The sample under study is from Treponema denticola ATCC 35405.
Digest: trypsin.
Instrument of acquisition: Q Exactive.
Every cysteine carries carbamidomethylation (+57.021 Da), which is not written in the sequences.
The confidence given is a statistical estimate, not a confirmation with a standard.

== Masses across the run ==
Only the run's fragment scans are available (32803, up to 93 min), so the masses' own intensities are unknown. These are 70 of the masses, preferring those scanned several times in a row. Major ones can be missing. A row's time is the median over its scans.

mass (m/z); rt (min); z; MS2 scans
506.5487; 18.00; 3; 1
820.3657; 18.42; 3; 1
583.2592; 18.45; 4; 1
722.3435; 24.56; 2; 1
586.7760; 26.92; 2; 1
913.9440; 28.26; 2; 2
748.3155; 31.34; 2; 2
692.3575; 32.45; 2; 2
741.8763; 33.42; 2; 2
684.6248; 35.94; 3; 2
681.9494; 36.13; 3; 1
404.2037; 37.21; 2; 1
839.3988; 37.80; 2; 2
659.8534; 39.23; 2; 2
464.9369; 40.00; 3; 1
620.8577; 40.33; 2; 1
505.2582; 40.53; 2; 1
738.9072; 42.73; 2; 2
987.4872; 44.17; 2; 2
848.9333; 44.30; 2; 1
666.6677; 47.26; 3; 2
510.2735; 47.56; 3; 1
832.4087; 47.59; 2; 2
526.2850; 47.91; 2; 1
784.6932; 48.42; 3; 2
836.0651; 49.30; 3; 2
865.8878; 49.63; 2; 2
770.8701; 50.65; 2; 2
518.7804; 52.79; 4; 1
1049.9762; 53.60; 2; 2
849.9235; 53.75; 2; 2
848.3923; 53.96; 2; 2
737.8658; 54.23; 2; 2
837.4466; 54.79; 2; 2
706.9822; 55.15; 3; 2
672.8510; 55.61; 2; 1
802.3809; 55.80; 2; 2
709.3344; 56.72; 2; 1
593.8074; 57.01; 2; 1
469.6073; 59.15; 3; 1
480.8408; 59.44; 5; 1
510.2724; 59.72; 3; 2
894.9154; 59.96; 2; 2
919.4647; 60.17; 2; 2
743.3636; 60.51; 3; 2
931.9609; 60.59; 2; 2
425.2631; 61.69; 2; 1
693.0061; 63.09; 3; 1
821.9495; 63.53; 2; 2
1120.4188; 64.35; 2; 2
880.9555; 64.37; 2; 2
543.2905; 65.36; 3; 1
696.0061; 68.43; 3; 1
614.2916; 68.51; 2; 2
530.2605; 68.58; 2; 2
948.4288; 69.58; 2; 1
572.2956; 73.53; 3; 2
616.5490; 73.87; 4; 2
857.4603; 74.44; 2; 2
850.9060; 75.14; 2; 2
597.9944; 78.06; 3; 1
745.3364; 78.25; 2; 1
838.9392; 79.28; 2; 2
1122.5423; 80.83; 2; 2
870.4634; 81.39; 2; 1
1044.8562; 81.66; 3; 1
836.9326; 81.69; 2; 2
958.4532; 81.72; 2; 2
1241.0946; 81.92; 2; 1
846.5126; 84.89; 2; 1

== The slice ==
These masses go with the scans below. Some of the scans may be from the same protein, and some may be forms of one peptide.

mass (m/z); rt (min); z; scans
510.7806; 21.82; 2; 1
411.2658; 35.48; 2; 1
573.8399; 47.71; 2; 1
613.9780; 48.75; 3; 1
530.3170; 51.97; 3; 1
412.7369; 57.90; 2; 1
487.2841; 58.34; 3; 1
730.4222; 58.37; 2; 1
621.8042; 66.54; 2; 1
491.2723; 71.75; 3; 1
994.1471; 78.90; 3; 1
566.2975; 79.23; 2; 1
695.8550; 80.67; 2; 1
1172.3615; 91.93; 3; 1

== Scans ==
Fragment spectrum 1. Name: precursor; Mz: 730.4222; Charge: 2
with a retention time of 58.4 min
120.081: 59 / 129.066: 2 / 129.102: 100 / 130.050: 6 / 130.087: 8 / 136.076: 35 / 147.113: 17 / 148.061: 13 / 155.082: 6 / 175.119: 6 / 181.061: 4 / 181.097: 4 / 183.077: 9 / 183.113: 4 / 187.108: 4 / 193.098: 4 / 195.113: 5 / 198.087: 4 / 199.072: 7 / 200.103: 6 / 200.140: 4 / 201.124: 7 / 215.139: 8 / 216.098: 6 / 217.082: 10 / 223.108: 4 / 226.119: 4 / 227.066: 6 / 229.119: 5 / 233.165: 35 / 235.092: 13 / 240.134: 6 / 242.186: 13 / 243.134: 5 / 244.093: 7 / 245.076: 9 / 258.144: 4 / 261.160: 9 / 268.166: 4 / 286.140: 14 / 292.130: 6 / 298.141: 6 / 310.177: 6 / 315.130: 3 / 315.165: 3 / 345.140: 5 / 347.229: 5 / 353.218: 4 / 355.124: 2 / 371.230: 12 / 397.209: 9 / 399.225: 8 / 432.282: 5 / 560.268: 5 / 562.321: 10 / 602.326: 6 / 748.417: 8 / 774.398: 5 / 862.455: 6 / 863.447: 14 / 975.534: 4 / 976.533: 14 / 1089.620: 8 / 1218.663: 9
Explained peaks:
ion	m/z
y1 +K	147.113
y3 +SL	347.229
y5 +SQ	562.321
y7 +SV	748.417
y8 +D	863.447
y9 +I	976.533
y10 +I	1089.620
y11 +E	1218.663
b2 +IK	242.186
b3 +E	371.230
y1-H2O	129.102
y1-NH3	130.087
b3-H2O	353.218
Best match: IKEIIDSVSQSLK (prob. 99%)
From: Immunity protein 53 (TDE_0561, Q73Q82)

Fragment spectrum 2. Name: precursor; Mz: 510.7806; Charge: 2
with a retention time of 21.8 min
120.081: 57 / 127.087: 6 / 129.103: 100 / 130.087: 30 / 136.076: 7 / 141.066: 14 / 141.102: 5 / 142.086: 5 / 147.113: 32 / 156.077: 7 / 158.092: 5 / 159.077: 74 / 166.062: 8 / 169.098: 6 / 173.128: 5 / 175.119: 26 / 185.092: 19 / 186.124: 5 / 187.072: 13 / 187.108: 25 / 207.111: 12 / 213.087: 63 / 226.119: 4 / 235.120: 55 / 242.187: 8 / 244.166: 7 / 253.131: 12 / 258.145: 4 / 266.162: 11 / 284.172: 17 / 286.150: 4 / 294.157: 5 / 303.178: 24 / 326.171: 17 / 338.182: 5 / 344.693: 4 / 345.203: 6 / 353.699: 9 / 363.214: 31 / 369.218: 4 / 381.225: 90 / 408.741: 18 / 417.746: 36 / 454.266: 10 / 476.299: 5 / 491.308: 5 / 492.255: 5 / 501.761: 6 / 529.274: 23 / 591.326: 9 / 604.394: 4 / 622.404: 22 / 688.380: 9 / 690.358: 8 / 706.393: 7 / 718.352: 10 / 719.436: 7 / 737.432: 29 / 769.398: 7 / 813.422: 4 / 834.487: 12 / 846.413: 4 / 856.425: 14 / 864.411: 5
Explained peaks:
ion	m/z
y1 +K	147.113
y2 +H	284.172
y3 +P	381.225
y5 +LK	622.404
y6 +D	737.432
y6 2+	369.218
y7 +P	834.487
y7 2+	417.746
b2 +DA	187.072
y1-H2O	129.103
y1-NH3	130.087
y2-H2O	266.162
y3-H2O	363.214
y4-H2O	491.308
y7-H2O 2+	408.741
b8-H2O	856.425
a2	159.077
internal PDL	326.171
internal PDLK	454.266
internal LKPH	476.299
internal PDLKPH	688.380
Best match: DAPDLKPHK (prob. 85%) / anything else (prob. 15%)
From: Major facilitator superfamily (MFS) profile domain-containing protein (TDE_1731, Q73LY1)
Likely also present: FSTRPEQR (2+), giving y1 175.119, y2 303.178, b4 492.255, y4 529.274, b6 718.352, b7 846.413

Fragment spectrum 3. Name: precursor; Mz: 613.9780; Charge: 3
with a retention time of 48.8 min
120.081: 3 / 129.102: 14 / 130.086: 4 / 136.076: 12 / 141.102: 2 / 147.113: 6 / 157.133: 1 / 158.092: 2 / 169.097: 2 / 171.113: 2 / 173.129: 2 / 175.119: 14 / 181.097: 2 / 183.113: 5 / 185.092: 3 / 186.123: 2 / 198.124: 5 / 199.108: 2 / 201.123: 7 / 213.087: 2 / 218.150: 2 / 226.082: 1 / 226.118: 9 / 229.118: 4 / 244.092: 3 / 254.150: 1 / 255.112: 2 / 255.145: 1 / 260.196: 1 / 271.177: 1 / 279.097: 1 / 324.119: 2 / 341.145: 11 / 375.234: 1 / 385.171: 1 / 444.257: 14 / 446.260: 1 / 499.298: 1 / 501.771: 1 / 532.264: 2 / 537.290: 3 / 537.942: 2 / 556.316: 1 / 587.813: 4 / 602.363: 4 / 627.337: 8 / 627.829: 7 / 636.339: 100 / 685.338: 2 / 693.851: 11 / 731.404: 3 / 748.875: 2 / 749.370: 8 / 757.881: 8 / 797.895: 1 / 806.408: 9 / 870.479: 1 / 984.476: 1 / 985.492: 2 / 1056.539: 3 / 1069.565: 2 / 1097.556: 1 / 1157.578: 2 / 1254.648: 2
Explained peaks:
ion	m/z
y1 +R	175.119
y3 +SL	375.234
y6 +GGI	602.363
y7 +E	731.404
y8 2+ +R	444.257
y9 2+ +D	501.771
y10 2+ +A	537.290
y11 2+ +T	587.813
y12 2+ +P	636.339
y13 2+ +D	693.851
y14 2+ +Q	757.881
y15 2+ +P	806.408
y15 3+	537.942
b2 +ID	229.118
y1-NH3	158.092
y2-NH3	271.177
y8-NH3	870.479
y10-NH3	1056.539
y12-NH3	1254.648
y12-H2O 2+	627.337
y12-NH3 2+	627.829
y13-NH3 2+	685.338
y14-H2O 2+	748.875
y14-NH3 2+	749.370
y15-NH3 2+	797.895
a2	201.123
internal GI	171.113
internal PT-H2O	181.097
internal DP-CO	185.092
internal PQ-CO	198.124
internal PT	199.108
internal DP	213.087
internal PQ	226.118
internal QD	244.092
internal DPQ	341.145
internal DPTA	385.171
Best match: IDPQDPTADREGGISLR (prob. 99%)
From: Uncharacterized protein (TDE_1848, Q73LL4)

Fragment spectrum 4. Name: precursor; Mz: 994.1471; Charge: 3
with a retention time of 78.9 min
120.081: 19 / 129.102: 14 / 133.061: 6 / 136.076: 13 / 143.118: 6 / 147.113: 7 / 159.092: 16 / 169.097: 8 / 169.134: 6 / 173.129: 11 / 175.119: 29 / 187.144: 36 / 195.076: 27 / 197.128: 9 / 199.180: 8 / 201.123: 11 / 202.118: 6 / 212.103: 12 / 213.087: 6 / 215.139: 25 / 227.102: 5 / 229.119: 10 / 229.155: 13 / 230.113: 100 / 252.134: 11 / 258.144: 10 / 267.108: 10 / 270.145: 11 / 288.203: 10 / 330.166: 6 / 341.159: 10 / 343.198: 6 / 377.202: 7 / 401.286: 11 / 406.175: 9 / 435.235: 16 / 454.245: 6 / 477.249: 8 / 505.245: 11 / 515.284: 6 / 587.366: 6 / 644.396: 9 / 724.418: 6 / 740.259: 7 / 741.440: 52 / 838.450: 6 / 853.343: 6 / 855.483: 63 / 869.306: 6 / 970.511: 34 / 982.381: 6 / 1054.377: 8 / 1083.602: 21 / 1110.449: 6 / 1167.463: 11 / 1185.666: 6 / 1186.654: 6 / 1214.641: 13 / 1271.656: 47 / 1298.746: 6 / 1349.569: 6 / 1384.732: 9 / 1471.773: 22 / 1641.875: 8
Explained peaks:
ion	m/z
y1 +R	175.119
y2 +L	288.203
y3 +I	401.286
y4 +W	587.366
y6 +PG	741.440
y7 +N	855.483
y8 +D	970.511
y9 +L	1083.602
y10 +M	1214.641
y11 +G	1271.656
y12 +I	1384.732
y13 +S	1471.773
y15 +GI	1641.875
b2 +TQ	230.113
b3 +I	343.198
y6-NH3	724.418
y7-NH3	838.450
y8-NH3 2+	477.249
b2-H2O	212.103
b2-NH3	213.087
a2	202.118
internal IS-CO	173.129
internal IS	201.123
internal ID	229.119
internal GIS	258.144
internal EH	267.108
internal PGW	341.159
internal PGWI	454.245
immonium W	159.092
Best match: TQIDGDWEHEQGISIGMLDNPGWILR (prob. 99%)
From: Immunity protein 53 (TDE_0561, Q73Q82)

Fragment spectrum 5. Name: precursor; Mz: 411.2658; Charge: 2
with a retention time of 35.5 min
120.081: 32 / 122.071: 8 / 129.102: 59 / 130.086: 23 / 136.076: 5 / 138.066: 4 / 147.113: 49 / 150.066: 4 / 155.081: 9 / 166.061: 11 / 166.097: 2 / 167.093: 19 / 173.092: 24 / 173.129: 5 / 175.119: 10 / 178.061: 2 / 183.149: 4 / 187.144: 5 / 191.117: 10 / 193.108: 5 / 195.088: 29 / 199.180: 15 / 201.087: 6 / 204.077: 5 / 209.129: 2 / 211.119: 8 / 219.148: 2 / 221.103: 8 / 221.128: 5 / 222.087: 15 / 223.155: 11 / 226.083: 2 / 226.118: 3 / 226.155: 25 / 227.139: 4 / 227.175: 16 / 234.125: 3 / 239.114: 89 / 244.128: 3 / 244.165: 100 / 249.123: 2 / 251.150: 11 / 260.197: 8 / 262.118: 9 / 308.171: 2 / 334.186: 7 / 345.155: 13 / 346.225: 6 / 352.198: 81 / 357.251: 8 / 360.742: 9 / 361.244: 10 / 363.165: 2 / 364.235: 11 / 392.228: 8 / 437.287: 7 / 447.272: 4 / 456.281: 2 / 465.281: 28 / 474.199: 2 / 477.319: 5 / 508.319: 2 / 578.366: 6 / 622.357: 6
Explained peaks:
ion	m/z
y1 +K	147.113
y2 +P	244.165
y3 +I	357.251
y6 2+ +HII	360.742
b2 +TH	239.114
b3 +I	352.198
b4 +I	465.281
b5 +I	578.366
y1-H2O	129.102
y1-NH3	130.086
y2-H2O	226.155
y2-NH3	227.139
b2-H2O	221.103
b3-H2O	334.186
b4-H2O	447.272
a2	211.119
a4	437.287
internal II-CO	199.180
internal HI-CO	223.155
internal II	227.175
internal HI	251.150
internal HII	364.235
internal HIII	477.319
Best match: THIIIPK (prob. 99%)
From: Uncharacterized protein (TDE_1848, Q73LL4)

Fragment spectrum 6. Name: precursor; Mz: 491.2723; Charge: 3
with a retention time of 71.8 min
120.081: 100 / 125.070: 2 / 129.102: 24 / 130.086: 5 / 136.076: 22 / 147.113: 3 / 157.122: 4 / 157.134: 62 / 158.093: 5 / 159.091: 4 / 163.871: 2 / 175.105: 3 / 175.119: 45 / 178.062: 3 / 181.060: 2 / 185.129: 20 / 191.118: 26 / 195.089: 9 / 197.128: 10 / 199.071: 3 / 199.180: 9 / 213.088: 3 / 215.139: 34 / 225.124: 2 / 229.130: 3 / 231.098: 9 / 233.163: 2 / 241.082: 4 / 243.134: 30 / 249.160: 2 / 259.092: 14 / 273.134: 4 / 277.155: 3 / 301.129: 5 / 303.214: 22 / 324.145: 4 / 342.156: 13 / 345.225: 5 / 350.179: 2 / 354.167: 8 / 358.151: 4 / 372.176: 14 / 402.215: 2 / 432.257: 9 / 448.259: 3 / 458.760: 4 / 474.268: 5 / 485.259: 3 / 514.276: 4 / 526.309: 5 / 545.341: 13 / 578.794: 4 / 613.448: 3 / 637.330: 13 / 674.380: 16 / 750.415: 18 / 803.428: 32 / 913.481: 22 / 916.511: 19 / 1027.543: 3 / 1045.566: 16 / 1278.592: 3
Explained peaks:
ion	m/z
y1 +R	175.119
y2 +K	303.214
y3 +E	432.257
y4 +I	545.341
y5 +E	674.380
y6 +E	803.428
y6 2+	402.215
y7 +L	916.511
y7 2+	458.760
y8 +E	1045.566
b2 +AI	185.129
y1-NH3	158.093
y8-H2O	1027.543
y8-H2O 2+	514.276
y9-H2O 2+	578.794
a2	157.134
internal IEE-H2O	354.167
internal IEE	372.176
internal IIEE	485.259
Best match: AIIEELEEIEKR (prob. 99%)
From: Immunity protein 53 (TDE_0561, Q73Q82)

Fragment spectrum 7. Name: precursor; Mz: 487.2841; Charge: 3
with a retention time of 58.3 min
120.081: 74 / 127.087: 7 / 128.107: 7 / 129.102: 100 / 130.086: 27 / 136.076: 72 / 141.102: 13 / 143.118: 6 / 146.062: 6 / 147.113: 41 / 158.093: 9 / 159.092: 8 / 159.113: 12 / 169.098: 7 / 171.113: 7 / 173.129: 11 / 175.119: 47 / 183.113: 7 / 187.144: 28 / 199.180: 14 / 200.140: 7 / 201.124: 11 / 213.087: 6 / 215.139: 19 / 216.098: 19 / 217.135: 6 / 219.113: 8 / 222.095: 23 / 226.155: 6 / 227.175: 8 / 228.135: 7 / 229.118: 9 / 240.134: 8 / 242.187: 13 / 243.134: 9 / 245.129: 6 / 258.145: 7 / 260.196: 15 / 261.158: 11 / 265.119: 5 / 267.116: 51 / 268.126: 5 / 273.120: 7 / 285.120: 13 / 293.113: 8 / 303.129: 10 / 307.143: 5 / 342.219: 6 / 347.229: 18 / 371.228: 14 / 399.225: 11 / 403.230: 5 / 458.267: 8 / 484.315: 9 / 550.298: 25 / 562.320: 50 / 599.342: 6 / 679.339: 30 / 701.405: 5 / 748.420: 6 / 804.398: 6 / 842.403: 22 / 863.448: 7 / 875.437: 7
Same neutral mass as scan 1, in a different charge state and at about the same time. Shared peaks include scan 1's b2, b3, y1, y3, y5, y7 and y8.
Explained peaks:
ion	m/z
y1 +K	147.113
y2 +L	260.196
y3 +S	347.229
y5 +SQ	562.320
y7 +SV	748.420
y8 +D	863.448
b2 +IK	242.187
b3 +E	371.228
b4 +I	484.315
y1-H2O	129.102
y1-NH3	130.086
internal SQS-H2O	285.120
internal SQS	303.129
Best match: IKEIIDSVSQSLK (prob. 99%)
From: Immunity protein 53 (TDE_0561, Q73Q82)

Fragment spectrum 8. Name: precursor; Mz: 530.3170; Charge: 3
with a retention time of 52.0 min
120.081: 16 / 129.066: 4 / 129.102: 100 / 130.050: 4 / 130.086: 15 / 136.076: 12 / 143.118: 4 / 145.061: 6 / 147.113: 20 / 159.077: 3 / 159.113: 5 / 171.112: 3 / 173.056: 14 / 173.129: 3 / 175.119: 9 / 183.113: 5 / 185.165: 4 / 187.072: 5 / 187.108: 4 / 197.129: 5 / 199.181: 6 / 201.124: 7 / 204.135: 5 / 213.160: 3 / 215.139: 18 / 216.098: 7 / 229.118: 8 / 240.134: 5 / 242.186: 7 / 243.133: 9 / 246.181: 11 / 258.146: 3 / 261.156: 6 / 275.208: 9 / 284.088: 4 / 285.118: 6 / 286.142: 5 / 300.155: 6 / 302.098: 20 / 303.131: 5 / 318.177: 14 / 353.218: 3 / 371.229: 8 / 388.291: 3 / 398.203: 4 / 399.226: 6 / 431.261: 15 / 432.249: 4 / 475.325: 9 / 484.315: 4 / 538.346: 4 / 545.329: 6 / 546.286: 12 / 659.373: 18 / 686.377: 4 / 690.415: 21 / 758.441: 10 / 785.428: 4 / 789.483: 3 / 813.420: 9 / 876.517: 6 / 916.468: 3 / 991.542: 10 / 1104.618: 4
Explained peaks:
ion	m/z
y1 +K	147.113
y2 +K	275.208
y3 +L	388.291
y4 +S	475.325
y6 +SQ	690.415
y7 +V	789.483
y8 +S	876.517
y9 +D	991.542
y10 +I	1104.618
b2 +IK	242.186
b3 +E	371.229
b4 +I	484.315
y1-H2O	129.102
y1-NH3	130.086
b3-H2O	353.218
internal SQS-H2O	285.118
internal SQS	303.131
Best match: IKEIIDSVSQSLKK as its M+1 isotope (prob. 99%)
From: Immunity protein 53 (TDE_0561, Q73Q82)

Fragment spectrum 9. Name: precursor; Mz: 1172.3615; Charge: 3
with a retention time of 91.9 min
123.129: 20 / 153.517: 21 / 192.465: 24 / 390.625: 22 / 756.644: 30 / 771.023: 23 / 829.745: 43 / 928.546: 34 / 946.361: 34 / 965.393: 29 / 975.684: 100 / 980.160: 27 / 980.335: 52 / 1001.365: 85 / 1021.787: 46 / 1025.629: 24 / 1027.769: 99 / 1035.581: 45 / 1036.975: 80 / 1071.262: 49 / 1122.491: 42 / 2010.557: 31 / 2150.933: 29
Explained peaks: no ion series assigned
Best match: unidentified

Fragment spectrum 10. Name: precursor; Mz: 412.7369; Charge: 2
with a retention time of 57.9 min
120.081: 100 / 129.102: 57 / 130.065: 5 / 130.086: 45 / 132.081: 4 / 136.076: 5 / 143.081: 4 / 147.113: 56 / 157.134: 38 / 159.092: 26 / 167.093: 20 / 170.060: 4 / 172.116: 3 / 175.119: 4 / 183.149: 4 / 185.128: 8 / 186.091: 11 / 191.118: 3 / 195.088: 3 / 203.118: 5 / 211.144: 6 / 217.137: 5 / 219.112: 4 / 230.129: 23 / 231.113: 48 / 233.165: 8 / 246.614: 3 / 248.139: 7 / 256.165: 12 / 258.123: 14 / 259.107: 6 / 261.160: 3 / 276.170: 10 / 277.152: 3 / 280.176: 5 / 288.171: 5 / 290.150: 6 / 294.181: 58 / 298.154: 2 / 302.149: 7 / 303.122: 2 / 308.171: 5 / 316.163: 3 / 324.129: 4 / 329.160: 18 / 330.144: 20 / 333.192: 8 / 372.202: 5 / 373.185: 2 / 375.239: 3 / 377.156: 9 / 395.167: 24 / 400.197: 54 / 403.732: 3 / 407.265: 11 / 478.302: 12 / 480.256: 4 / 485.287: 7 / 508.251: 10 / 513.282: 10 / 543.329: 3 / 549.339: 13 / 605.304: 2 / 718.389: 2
Explained peaks:
ion	m/z
y1 +K	147.113
y2 +F	294.181
y3 +I	407.265
y4 +A	478.302
y5 +A	549.339
y1-H2O	129.102
y1-NH3	130.086
y2-H2O	276.170
y2-NH3	277.152
b2-H2O	258.123
b2-NH3	259.107
b3-H2O	329.160
b3-NH3	330.144
b4-H2O	400.197
b5-H2O	513.282
a2	248.139
p-H2O 2+	403.732
internal AA	143.081
internal AI-CO	157.134
internal AI	185.128
internal FA-CO	191.118
internal FA	219.112
internal IF-CO	233.165
internal AAI	256.165
internal IF	261.160
internal FAA	290.150
immonium F	120.081
Best match: QFAAIFK (prob. 99%)
From: Major facilitator superfamily (MFS) profile domain-containing protein (TDE_1731, Q73LY1)

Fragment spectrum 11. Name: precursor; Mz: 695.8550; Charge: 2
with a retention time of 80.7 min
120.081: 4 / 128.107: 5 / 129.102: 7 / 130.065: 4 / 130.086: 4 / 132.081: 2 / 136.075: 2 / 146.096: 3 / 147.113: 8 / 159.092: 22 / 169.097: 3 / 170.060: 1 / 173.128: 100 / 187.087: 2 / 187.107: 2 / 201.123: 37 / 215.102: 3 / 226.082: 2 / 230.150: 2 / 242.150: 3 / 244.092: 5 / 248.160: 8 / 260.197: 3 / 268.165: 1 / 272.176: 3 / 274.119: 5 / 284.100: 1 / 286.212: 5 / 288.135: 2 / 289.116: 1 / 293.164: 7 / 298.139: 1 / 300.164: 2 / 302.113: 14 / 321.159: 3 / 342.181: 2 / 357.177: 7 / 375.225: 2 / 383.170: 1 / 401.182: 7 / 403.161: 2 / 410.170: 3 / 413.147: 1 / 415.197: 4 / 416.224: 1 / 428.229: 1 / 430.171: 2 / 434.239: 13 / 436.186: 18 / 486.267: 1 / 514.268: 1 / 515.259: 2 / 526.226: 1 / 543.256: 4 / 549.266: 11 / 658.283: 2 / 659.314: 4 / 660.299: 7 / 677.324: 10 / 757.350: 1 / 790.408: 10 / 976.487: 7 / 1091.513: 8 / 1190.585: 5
Explained peaks:
ion	m/z
y1 +K	147.113
y2 +T	248.160
y3 +W	434.239
y4 +D	549.266
y5 +Q	677.324
y6 +L	790.408
y7 +W	976.487
y8 +D	1091.513
y9 +V	1190.585
b2 +SI	201.123
y1-H2O	129.102
y1-NH3	130.086
y2-H2O	230.150
y3-H2O	416.224
y5-H2O	659.314
y5-NH3	660.299
a2	173.128
internal VD-CO	187.107
internal VD	215.102
internal LQ	242.150
internal QD	244.092
internal DW-CO	274.119
internal WT	288.135
internal DW	302.113
internal LQD	357.177
internal VDW	401.182
internal DWT	403.161
internal DWL	415.197
internal WLQ	428.229
internal QDW	430.171
internal IVDW	514.268
internal DWLQ	543.256
immonium W	159.092
Best match: SIVDWLQDWTK (prob. 99%)
From: Immunity protein 53 (TDE_0561, Q73Q82)

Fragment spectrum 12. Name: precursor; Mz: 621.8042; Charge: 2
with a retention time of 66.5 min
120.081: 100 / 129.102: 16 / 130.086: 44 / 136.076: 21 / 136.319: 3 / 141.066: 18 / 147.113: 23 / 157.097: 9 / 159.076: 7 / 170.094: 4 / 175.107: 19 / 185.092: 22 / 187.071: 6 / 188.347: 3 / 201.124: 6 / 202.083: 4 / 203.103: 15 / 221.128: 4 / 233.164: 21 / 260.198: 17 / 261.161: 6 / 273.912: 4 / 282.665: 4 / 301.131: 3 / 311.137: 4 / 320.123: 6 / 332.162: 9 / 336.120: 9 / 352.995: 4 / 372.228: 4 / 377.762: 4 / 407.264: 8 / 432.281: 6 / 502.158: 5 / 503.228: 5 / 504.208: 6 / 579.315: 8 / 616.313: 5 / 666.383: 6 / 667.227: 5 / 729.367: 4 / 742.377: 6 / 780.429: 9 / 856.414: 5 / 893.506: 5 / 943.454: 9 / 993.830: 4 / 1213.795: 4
Explained peaks:
ion	m/z
y1 +K	147.113
y2 +L	260.198
y3 +F	407.264
y5 +GD	579.315
y6 +Y	742.377
y7 +N	856.414
y8 +S	943.454
b2 +AD	187.071
y1-H2O	129.102
y1-NH3	130.086
a2	159.076
internal IS	201.124
internal SN	202.083
internal FL-CO	233.164
internal FL	261.161
internal GDF	320.123
internal YGD	336.120
immonium F	120.081
immonium Y	136.076
Best match: ADISNYGDFLK (prob. 99%)
From: Immunity protein 53 (TDE_0561, Q73Q82)
Likely also present: TTFLNAYTAIK (2+), giving b2 203.103, y4 432.281, y6 666.383, y7 780.429, y8 893.506

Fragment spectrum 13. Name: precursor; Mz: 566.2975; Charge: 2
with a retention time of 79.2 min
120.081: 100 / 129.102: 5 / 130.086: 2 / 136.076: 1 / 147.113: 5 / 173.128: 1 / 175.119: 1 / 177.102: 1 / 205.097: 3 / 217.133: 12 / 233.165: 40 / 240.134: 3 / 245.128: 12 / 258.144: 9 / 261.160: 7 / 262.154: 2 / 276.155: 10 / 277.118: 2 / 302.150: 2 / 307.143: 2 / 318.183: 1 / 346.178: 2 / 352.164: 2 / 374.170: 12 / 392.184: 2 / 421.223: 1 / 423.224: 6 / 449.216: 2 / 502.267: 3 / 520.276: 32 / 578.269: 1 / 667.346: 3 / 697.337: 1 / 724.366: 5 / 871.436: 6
Explained peaks:
ion	m/z
y1 +K	147.113
y2 +E	276.155
y3 +F	423.224
y4 +P	520.276
y5 +F	667.346
y6 +G	724.366
y7 +F	871.436
b2 +FL	261.160
y1-H2O	129.102
y1-NH3	130.086
y2-H2O	258.144
y4-H2O	502.267
a2	233.165
internal FG-CO	177.102
internal FG	205.097
internal FP-CO	217.133
internal FP	245.128
internal FE	277.118
internal GFP	302.150
internal LFG	318.183
internal FGF	352.164
internal PFE	374.170
internal FGFP	449.216
immonium F	120.081
Best match: FLFGFPFEK (prob. 99%)
From: Uncharacterized protein (TDE_1848, Q73LL4)

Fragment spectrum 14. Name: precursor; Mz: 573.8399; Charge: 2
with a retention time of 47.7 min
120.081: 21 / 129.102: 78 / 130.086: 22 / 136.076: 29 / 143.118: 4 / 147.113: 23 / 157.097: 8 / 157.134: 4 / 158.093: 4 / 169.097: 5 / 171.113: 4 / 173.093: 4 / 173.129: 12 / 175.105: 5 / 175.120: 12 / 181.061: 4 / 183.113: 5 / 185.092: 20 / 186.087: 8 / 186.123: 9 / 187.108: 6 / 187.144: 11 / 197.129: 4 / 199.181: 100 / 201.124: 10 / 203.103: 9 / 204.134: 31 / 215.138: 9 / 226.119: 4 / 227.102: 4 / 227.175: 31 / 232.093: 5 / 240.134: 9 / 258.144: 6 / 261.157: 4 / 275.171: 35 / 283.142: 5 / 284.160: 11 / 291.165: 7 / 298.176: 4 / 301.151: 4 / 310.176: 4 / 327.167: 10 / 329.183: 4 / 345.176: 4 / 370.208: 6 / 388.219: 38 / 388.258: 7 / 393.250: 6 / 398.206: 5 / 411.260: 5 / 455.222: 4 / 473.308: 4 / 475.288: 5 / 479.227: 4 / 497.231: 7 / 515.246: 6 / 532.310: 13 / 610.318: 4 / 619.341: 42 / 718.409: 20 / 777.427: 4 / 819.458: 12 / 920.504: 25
Explained peaks:
ion	m/z
y1 +K	147.113
y2 +G	204.134
y3 +A	275.171
y4 +I	388.258
y5 +S	475.288
y6 +G	532.310
y7 +S	619.341
y7 2+	310.176
y8 +V	718.409
y9 +T	819.458
y10 +T	920.504
b2 +LI	227.175
y1-H2O	129.102
y1-NH3	130.086
y2-H2O	186.123
y2-NH3	187.108
y3-NH3	258.144
b4-H2O	411.260
a2	199.181
internal TV-CO	173.129
internal TV-H2O	183.113
internal TT-H2O	185.092
internal IT-CO	187.144
internal IT-H2O	197.129
internal TV	201.124
internal TT	203.103
internal IT	215.138
internal SGS	232.093
internal GSIA	329.183
internal TVSG	345.176
Best match: LITTVSGSIAGK (prob. 99%)
From: Uncharacterized protein (TDE_1848, Q73LL4)

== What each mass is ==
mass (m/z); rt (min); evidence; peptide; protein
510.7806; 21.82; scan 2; DAPDLKPHK; Major facilitator superfamily (MFS) profile domain-containing protein (Q73LY1)
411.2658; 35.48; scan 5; THIIIPK; Uncharacterized protein (Q73LL4)
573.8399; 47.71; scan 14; LITTVSGSIAGK; Uncharacterized protein (Q73LL4)
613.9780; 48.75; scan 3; IDPQDPTADREGGISLR; Uncharacterized protein (Q73LL4)
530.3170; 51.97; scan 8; IKEIIDSVSQSLKK as its M+1 isotope; Immunity protein 53 (Q73Q82)
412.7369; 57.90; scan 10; QFAAIFK; Major facilitator superfamily (MFS) profile domain-containing protein (Q73LY1)
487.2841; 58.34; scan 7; IKEIIDSVSQSLK; Immunity protein 53 (Q73Q82)
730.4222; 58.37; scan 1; IKEIIDSVSQSLK; Immunity protein 53 (Q73Q82)
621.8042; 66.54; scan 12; ADISNYGDFLK; Immunity protein 53 (Q73Q82)
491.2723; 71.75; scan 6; AIIEELEEIEKR; Immunity protein 53 (Q73Q82)
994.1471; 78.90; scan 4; TQIDGDWEHEQGISIGMLDNPGWILR; Immunity protein 53 (Q73Q82)
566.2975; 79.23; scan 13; FLFGFPFEK; Uncharacterized protein (Q73LL4)
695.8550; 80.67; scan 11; SIVDWLQDWTK; Immunity protein 53 (Q73Q82)
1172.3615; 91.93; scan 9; unassigned; -

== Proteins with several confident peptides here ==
- Scans 1, 4, 6, 7, 8, 11 and 12: 6 peptides of Immunity protein 53 (TDE_0561, Q73Q82). These scans cover residues 3-50, 96-107 and 117-130 of its 132 residues.
- Scans 2 and 10: 2 peptides of Major facilitator superfamily (MFS) profile domain-containing protein (TDE_1731, Q73LY1). These scans cover residues 214-222 and 229-235 of its 467 residues.
- Scans 3, 5, 13 and 14: 4 peptides of Uncharacterized protein (TDE_1848, Q73LL4). These scans cover residues 131-139, 216-239 and 291-302 of its 485 residues.